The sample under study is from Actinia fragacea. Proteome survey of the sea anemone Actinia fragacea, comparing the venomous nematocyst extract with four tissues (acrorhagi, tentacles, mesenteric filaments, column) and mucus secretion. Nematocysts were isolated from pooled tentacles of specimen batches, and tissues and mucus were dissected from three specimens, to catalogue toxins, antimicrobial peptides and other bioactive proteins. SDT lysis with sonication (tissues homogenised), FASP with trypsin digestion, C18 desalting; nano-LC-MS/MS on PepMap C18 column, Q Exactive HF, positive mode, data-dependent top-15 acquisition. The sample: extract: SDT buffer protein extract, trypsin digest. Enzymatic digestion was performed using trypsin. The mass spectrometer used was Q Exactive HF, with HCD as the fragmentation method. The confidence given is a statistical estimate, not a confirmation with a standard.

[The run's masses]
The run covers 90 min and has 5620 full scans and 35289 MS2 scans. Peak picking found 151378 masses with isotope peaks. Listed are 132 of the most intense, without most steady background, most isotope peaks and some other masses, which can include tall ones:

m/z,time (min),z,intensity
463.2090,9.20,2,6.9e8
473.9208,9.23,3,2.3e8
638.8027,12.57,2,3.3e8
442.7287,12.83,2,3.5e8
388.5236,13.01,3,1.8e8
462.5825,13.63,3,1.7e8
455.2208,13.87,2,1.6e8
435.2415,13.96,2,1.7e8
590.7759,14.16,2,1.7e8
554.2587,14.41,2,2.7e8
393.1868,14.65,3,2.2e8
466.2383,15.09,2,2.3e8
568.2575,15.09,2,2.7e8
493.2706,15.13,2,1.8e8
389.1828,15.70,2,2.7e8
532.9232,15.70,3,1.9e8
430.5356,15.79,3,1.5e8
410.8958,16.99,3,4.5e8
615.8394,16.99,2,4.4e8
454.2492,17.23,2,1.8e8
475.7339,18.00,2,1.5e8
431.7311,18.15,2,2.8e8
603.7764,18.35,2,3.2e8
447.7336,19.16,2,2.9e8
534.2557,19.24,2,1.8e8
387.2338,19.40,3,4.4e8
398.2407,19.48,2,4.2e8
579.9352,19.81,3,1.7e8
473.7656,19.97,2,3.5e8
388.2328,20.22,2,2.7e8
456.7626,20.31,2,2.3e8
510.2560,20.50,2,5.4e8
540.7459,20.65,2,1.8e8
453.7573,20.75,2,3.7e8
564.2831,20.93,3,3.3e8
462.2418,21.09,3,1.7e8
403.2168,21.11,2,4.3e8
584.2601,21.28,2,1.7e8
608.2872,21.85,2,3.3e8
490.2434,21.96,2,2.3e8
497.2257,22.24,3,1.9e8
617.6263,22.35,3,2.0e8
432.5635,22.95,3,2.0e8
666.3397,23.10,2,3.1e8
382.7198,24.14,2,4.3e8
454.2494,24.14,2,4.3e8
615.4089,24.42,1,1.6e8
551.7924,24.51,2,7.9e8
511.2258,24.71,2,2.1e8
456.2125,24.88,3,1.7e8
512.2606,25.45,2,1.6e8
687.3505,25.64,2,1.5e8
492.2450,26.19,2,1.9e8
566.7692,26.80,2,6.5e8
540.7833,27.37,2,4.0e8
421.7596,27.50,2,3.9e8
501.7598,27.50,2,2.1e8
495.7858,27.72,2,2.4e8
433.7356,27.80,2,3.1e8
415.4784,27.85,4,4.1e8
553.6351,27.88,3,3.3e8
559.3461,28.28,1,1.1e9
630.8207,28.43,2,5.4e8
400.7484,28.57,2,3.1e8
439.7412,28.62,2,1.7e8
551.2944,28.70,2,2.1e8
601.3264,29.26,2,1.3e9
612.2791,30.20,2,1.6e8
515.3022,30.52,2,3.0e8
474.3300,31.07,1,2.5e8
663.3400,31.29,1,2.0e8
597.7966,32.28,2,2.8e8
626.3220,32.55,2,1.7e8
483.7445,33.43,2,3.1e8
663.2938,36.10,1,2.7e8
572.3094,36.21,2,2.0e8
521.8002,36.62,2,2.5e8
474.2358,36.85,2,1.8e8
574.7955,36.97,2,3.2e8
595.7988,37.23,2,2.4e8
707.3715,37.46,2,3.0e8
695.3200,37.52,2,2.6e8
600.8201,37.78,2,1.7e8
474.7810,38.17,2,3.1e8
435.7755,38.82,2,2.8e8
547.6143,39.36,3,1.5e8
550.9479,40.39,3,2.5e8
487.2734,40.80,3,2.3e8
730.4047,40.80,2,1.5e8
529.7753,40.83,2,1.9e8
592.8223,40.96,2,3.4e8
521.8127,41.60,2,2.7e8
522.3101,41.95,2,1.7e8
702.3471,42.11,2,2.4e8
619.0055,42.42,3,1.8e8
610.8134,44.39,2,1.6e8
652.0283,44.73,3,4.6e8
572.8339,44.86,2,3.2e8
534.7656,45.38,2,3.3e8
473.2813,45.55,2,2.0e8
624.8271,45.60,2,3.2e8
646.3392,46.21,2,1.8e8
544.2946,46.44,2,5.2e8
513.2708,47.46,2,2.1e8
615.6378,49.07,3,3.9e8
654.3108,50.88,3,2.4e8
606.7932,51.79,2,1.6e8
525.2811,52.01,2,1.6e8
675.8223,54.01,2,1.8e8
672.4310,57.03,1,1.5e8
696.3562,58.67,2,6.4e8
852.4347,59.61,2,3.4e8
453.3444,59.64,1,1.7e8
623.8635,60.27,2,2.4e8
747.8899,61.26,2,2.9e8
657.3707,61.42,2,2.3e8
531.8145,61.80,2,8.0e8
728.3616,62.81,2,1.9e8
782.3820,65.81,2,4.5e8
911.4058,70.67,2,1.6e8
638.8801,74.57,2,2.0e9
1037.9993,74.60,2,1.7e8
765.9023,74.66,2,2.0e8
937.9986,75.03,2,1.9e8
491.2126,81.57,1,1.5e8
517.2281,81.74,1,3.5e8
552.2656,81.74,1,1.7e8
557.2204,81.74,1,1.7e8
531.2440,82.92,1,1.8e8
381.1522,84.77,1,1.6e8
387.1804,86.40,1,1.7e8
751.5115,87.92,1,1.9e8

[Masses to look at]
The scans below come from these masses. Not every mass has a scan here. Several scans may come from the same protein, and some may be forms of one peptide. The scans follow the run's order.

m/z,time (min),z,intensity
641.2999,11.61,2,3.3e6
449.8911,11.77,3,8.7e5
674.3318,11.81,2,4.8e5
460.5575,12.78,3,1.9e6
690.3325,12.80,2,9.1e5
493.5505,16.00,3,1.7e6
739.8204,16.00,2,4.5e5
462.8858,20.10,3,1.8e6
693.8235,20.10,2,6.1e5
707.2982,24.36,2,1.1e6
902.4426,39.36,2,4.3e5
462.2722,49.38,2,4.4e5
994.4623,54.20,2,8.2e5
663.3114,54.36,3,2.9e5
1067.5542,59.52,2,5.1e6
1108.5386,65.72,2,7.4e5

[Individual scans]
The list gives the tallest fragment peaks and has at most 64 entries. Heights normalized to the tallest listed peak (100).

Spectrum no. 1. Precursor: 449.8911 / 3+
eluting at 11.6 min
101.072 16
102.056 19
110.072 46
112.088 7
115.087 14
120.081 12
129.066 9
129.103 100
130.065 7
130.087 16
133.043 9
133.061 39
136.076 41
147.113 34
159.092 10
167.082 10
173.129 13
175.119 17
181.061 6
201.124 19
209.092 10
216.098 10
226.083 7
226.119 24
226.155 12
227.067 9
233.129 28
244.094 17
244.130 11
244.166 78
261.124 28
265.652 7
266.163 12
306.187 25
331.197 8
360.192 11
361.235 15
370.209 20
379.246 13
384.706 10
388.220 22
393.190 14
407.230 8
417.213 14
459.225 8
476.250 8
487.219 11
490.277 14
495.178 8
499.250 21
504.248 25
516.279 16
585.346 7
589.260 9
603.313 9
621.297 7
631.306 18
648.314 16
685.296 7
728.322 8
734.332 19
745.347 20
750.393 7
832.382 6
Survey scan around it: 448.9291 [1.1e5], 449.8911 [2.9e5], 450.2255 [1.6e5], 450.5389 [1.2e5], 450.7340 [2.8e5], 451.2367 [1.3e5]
Top hit: DKPYVNDQGSPK (near certain)
Peak identities: 101.072 immonium Q; 129.103 y1-H2O; 130.087 y1-NH3; 136.076 immonium Y; 147.113 y1; 226.119 b2-H2O; 226.155 y2-H2O; 244.130 b2; 244.166 y2; 331.197 y3; 360.192 internal PYV; 370.209 y4-H2O; 388.220 y4; 476.250 a4; 487.219 b4-NH3; 499.250 y5-NH3; 504.248 b4; 516.279 y5; 589.260 internal PYVND; 603.313 b5; 631.306 y6; 728.322 y7-NH3; 745.347 y7; 832.382 b7

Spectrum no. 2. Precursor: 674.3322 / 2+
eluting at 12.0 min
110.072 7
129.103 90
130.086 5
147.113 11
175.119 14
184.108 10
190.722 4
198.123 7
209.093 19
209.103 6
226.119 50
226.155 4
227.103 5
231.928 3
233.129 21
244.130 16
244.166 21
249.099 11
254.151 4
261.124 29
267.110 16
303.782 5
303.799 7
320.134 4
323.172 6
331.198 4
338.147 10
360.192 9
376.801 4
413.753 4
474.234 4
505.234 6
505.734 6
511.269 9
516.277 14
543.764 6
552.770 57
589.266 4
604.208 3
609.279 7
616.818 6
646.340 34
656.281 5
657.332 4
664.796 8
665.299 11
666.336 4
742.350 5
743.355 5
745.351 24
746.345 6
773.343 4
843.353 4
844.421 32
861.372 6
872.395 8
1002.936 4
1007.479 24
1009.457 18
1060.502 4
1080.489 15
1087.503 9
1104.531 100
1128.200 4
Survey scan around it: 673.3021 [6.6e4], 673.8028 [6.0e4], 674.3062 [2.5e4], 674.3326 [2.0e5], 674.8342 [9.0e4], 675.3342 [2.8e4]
The same neutral mass as scan 1, in a different charge state and at about the same time. Recurring here: scan 1's b2, y1, y2, y3, y5 and y7.
Top hit: DKPYVNDQGSPK (near certain)
Peak identities: 129.103 y1-H2O; 130.086 y1-NH3; 147.113 y1; 226.119 b2-H2O; 226.155 y2-H2O; 227.103 b2-NH3; 233.129 internal PY-CO; 244.130 b2; 244.166 y2; 261.124 internal PY; 323.172 b3-H2O; 331.198 y3; 360.192 internal PYV; 474.234 internal PYVN; 516.277 y5; 543.764 y10-H2O(2+); 552.770 y10(2+); 589.266 internal PYVND; 616.818 y11(2+); 745.351 y7; 844.421 y8; 1007.479 y9; 1087.503 y10-NH3; 1104.531 y10

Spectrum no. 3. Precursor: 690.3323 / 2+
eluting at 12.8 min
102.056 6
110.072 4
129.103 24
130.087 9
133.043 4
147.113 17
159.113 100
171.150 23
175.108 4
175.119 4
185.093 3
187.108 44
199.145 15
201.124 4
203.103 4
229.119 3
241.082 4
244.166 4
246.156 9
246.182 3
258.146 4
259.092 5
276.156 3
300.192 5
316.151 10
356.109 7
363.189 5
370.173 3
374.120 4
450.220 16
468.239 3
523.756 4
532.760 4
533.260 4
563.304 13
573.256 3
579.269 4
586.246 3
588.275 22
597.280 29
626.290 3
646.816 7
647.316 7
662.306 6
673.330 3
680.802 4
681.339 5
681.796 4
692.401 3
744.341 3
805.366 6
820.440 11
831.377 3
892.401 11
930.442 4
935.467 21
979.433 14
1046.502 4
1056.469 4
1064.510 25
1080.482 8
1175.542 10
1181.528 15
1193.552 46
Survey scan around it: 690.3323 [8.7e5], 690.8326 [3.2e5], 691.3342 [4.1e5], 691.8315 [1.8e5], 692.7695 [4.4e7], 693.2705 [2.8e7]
Top hit: SVEEDEKISSEK (near certain)
Peak identities: 102.056 immonium E; 129.103 y1-H2O; 130.087 y1-NH3; 147.113 y1; 159.113 a2; 187.108 b2; 201.124 internal IS; 229.119 internal VE; 241.082 internal EE-H2O; 258.146 y2-H2O; 259.092 internal EE; 276.156 y2; 316.151 b3; 356.109 internal EED-H2O; 363.189 y3; 374.120 internal EED; 450.220 y4; 468.239 y8(2+); 523.756 y9-H2O(2+); 532.760 y9(2+); 533.260 y9(2+)+i; 563.304 y5; 588.275 y10-H2O(2+); 597.280 y10(2+); 646.816 y11(2+); 647.316 y11(2+)+i; 820.440 y7; 930.442 b8; 935.467 y8; 1046.502 y9-H2O; 1064.510 y9; 1175.542 y10-H2O; 1193.552 y10

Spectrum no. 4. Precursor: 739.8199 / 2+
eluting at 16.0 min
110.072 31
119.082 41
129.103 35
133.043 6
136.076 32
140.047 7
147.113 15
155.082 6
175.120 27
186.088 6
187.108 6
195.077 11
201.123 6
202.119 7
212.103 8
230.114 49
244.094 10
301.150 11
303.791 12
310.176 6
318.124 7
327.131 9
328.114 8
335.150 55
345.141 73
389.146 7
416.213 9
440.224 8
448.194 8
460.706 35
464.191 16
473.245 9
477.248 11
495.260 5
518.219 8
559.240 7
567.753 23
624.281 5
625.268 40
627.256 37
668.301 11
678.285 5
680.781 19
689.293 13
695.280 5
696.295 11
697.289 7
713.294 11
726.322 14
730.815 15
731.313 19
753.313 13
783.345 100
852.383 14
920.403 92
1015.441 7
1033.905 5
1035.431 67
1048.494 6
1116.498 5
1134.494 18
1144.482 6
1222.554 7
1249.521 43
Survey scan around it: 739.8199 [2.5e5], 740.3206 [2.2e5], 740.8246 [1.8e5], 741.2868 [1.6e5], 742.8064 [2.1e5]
Top hit: TQDVDHGVYEC(+57.02)R (near certain)
Peak identities: 110.072 immonium H; 133.043 immonium C(cam); 136.076 immonium Y; 175.120 y1; 202.119 a2; 212.103 b2-H2O; 230.114 b2; 244.094 internal QD; 318.124 y2-NH3; 327.131 b3-H2O; 328.114 b3-NH3; 335.150 y2; 345.141 b3; 460.706 y7(2+); 464.191 y3; 518.219 y8(2+); 559.240 b5; 567.753 y9(2+); 625.268 y10(2+); 627.256 y4; 668.301 a6; 678.285 b6-H2O; 680.781 y11-NH3(2+); 689.293 y11(2+); 696.295 b6; 726.322 y5; 730.815 precursor-H2O(2+); 731.313 precursor-NH3(2+); 753.313 b7; 783.345 y6; 852.383 b8; 920.403 y7; 1015.441 b9; 1035.431 y8; 1116.498 y9-H2O; 1134.494 y9; 1144.482 b10; 1249.521 y10

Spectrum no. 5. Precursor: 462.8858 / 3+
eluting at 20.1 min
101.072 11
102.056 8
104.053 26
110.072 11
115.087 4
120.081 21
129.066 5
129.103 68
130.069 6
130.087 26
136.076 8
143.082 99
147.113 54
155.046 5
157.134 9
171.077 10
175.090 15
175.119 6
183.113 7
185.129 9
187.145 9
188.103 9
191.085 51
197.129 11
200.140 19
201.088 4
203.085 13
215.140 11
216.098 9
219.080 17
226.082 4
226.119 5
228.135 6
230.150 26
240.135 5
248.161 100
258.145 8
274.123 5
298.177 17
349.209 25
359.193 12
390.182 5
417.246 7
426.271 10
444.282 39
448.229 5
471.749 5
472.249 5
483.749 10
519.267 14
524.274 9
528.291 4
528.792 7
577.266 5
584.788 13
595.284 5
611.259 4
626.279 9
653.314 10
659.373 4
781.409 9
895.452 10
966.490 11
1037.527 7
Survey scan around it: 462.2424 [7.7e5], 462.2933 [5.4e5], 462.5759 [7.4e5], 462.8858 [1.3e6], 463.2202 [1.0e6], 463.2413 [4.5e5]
Top hit: AMMSANKEFETK (near certain)
Peak identities: 102.056 immonium E; 104.053 immonium M; 120.081 immonium F; 129.103 y1-H2O; 130.087 y1-NH3; 147.113 y1; 175.090 a2; 203.085 b2; 230.150 y2-H2O; 248.161 y2; 359.193 y3-H2O; 448.229 y7(2+); 483.749 y8(2+); 524.274 y4; 653.314 y5; 781.409 y6; 895.452 y7; 966.490 y8

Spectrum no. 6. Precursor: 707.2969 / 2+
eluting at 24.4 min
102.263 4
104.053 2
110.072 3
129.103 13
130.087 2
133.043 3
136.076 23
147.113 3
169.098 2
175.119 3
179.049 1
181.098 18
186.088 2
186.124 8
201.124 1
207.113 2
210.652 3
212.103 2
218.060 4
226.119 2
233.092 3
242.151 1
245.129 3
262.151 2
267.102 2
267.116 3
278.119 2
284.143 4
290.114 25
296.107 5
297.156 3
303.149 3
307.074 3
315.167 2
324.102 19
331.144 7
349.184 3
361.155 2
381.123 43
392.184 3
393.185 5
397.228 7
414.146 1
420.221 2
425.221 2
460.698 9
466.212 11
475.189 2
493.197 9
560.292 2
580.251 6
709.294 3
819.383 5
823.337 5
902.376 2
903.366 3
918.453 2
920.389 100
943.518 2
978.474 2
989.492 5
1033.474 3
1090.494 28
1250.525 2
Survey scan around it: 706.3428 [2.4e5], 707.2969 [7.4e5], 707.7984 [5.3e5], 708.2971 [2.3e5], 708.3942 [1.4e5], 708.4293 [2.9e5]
Top hit: none found

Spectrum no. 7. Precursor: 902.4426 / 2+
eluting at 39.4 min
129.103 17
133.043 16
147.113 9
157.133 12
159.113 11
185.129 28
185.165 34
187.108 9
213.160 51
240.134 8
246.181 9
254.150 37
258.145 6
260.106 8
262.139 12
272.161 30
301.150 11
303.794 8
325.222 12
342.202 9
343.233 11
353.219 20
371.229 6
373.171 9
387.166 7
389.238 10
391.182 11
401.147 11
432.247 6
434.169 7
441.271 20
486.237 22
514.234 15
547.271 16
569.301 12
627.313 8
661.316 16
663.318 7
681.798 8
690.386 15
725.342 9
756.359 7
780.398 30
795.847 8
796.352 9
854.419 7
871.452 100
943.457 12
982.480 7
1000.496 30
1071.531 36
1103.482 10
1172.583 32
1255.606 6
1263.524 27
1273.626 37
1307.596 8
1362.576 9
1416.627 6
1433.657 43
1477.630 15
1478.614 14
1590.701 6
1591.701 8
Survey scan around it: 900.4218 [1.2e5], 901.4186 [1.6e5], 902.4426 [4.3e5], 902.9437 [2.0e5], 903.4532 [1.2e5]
Top hit: IASVC(+57.02)TTAEPLNGVEDK (near certain)
Peak identities: 129.103 y1-H2O; 133.043 immonium C(cam); 147.113 y1; 157.133 a2; 159.113 internal SV-CO; 185.129 b2; 187.108 internal SV; 240.134 internal ASV-H2O; 254.150 b3-H2O; 258.145 internal ASV; 260.106 internal VC(+57.02); 262.139 y2; 272.161 b3; 343.233 a4; 353.219 b4-H2O; 371.229 b4; 373.171 y3-H2O; 391.182 y3; 434.169 internal C(+57.02)TTA; 547.271 y5; 661.316 y6; 854.419 y8-NH3; 871.452 y8; 982.480 y9-H2O; 1000.496 y9; 1071.531 y10; 1172.583 y11; 1255.606 y12-H2O; 1273.626 y12; 1416.627 y13-NH3; 1433.657 y13

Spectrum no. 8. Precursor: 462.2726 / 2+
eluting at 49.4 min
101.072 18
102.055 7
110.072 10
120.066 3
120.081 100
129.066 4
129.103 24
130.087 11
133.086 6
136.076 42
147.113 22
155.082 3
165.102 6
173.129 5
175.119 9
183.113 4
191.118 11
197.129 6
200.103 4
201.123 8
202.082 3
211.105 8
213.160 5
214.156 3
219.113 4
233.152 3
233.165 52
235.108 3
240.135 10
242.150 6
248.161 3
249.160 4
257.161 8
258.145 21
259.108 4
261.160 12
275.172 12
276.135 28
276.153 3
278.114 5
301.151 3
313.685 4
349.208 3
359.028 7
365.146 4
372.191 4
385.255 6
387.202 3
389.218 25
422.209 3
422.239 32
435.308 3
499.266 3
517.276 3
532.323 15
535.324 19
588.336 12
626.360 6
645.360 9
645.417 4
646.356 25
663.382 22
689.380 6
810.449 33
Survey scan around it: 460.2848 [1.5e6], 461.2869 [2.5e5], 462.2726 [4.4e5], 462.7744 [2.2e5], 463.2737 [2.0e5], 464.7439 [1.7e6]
Top hit: IFQLFQK (near certain)
Peak identities: 101.072 immonium Q; 120.081 immonium F; 129.103 y1-H2O; 130.087 y1-NH3; 147.113 y1; 214.156 internal QL-CO; 233.165 a2; 242.150 internal QL; 257.161 y2-H2O; 258.145 y2-NH3; 261.160 b2; 275.172 y2; 276.135 internal FQ; 372.191 b3-NH3; 389.218 b3; 422.239 y3; 517.276 internal QLFQ; 535.324 y4; 646.356 y5-NH3; 663.382 y5; 810.449 y6

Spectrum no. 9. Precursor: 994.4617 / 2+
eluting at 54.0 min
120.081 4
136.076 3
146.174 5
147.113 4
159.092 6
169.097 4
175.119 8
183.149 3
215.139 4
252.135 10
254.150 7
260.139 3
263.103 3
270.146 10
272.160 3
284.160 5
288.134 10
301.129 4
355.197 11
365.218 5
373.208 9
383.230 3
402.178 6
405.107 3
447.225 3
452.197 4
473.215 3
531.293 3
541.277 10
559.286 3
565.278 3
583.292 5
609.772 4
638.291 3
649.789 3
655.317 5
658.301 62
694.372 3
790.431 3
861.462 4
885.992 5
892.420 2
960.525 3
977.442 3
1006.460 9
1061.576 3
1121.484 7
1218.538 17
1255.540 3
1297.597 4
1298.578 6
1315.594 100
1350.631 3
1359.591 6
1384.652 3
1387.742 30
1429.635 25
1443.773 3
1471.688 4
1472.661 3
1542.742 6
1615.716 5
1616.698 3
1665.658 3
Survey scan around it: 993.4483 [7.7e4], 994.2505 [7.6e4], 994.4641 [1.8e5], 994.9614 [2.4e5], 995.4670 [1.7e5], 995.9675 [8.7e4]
Top hit: ASITWNPPDNTGGMEIER (near certain)
Peak identities: 159.092 immonium W; 175.119 y1; 215.139 internal IT; 254.150 b3-H2O; 260.139 internal TW-CO; 272.160 b3; 288.134 internal TW; 301.129 internal WN; 355.197 b4-H2O; 373.208 b4; 402.178 internal TWN; 531.293 a5; 541.277 b5-H2O; 559.286 b5; 609.772 y11(2+); 649.789 y12-NH3(2+); 655.317 b6-H2O; 658.301 y12(2+); 892.420 y8; 1006.460 y9; 1121.484 y10; 1218.538 y11; 1298.578 y12-NH3; 1315.594 y12; 1429.635 y13; 1615.716 y14

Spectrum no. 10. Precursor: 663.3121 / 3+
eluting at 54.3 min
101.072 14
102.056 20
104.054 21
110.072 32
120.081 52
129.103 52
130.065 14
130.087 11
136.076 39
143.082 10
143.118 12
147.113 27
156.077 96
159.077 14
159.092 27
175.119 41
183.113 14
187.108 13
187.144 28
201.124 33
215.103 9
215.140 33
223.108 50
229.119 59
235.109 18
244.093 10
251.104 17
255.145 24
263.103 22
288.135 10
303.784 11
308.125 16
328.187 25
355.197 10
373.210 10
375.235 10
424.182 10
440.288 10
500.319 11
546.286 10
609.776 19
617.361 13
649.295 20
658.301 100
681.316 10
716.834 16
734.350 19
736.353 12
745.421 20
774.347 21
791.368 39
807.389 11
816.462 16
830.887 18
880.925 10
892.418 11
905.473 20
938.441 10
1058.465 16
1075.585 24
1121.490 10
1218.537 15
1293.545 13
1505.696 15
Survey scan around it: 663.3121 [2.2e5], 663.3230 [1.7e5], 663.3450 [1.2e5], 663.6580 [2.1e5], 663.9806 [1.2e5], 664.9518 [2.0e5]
Same neutral mass as scan 9, in a different charge state and at about the same time. Shared peaks include that scan's b4, y1, y8, y10, y11, y11(2+) and y12(2+).
Top hit: ASITWNPPDNTGGMEIER (near certain)
Peak identities: 102.056 immonium E; 104.054 immonium M; 159.077 b2; 159.092 immonium W; 175.119 y1; 355.197 b4-H2O; 373.210 b4; 424.182 internal NPPD; 546.286 y4; 609.776 y11(2+); 649.295 y12-H2O(2+); 658.301 y12(2+); 734.350 y6; 774.347 y7-NH3; 791.368 y7; 892.418 y8; 1121.490 y10; 1218.537 y11

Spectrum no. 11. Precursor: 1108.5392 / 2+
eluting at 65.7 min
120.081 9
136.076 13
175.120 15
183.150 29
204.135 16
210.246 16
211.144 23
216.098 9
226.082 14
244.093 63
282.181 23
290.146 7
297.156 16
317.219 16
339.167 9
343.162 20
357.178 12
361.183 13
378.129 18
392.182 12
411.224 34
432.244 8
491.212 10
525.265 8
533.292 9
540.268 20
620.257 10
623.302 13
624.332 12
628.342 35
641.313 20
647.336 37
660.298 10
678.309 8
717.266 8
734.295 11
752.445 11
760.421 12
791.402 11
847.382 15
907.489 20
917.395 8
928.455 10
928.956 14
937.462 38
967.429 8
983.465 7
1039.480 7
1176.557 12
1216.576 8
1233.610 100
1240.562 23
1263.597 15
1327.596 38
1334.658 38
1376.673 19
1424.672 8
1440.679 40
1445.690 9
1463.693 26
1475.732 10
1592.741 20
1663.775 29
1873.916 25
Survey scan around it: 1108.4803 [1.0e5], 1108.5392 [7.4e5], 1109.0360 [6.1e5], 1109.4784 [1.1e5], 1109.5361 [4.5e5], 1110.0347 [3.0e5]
Top hit: ENVPLAEETPNDFINTDLGK (near certain)
Peak identities: 120.081 immonium F; 183.150 internal PL-CO; 204.135 y2; 211.144 internal PL; 216.098 a2; 226.082 b2-H2O; 244.093 b2; 282.181 internal PLA; 317.219 y3; 343.162 b3; 411.224 internal PLAE; 432.244 y4; 533.292 y5; 540.268 internal PLAEE; 624.332 b6; 641.313 internal PLAEET; 647.336 y6; 760.421 y7; 907.489 y8; 928.455 y17-H2O(2+); 928.956 y17-NH3(2+); 937.462 y17(2+); 983.465 b9; 1176.557 b11-H2O; 1216.576 y11-NH3; 1233.610 y11; 1334.658 y12; 1445.690 y13-H2O; 1463.693 y13; 1592.741 y14; 1663.775 y15; 1873.916 y17
Likely co-fragmented peptide: DLYANTVLSGGSTM(+15.99)YPGIADR (2+, m/z 1109.02): 175.120 y1; 290.146 y2; 361.183 y3; 392.182 b3; 628.342 y6; 678.309 b6; 791.402 y7; 1039.480 y9; 1240.562 y12; 1327.596 y13; 1440.679 y14

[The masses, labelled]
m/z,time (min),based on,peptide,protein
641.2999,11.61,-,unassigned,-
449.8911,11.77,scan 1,DKPYVNDQGSPK,Hemicentin-1-like (A0A6P8IMS7)
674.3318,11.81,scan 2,DKPYVNDQGSPK,Hemicentin-1-like (A0A6P8IMS7)
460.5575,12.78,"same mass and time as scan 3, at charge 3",SVEEDEKISSEK,Ankyrin repeat domain-containing protein 36B-like (A0A6P8IFX8)
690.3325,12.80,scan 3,SVEEDEKISSEK,Ankyrin repeat domain-containing protein 36B-like (A0A6P8IFX8)
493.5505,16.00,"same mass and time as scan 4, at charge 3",TQDVDHGVYEC(+57.02)R,Hemicentin-1-like (A0A6P8IMS7)
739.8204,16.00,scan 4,TQDVDHGVYEC(+57.02)R,Hemicentin-1-like (A0A6P8IMS7)
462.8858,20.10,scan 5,AMMSANKEFETK,"Myosin heavy chain, striated muscle-like isoform X1 (A0A6P8IE54)"
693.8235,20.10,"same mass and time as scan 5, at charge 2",AMMSANKEFETK,"Myosin heavy chain, striated muscle-like isoform X1 (A0A6P8IE54)"
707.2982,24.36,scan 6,unassigned,-
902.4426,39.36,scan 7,IASVC(+57.02)TTAEPLNGVEDK,Dipeptidyl peptidase 3 (A0A6P8IXL7)
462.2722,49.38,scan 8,IFQLFQK,Dipeptidyl peptidase 3 (A0A6P8IXL7)
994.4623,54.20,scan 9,ASITWNPPDNTGGMEIER,Hemicentin-1-like (A0A6P8IMS7)
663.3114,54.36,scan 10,ASITWNPPDNTGGMEIER,Hemicentin-1-like (A0A6P8IMS7)
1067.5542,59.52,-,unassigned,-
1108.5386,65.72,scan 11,ENVPLAEETPNDFINTDLGK,Ankyrin repeat domain-containing protein 36B-like (A0A6P8IFX8)

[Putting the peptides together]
- Scans 1, 2, 4, 9 and 10: 3 peptides of Hemicentin-1-like (LOC116303034, A0A6P8IMS7, Actinia tenebrosa). These scans cover residues 57-68, 372-383 and 478-495 of its 682 residues.
- Scans 3 and 11: 2 peptides of Ankyrin repeat domain-containing protein 36B-like (LOC116300812, A0A6P8IFX8, Actinia tenebrosa). These scans cover residues 430-441 and 806-825 of its 925 residues.
- Scans 7 and 8: 2 peptides of Dipeptidyl peptidase 3 (LOC116306260, A0A6P8IXL7, Actinia tenebrosa). These scans cover residues 67-73 and 226-242 of its 731 residues.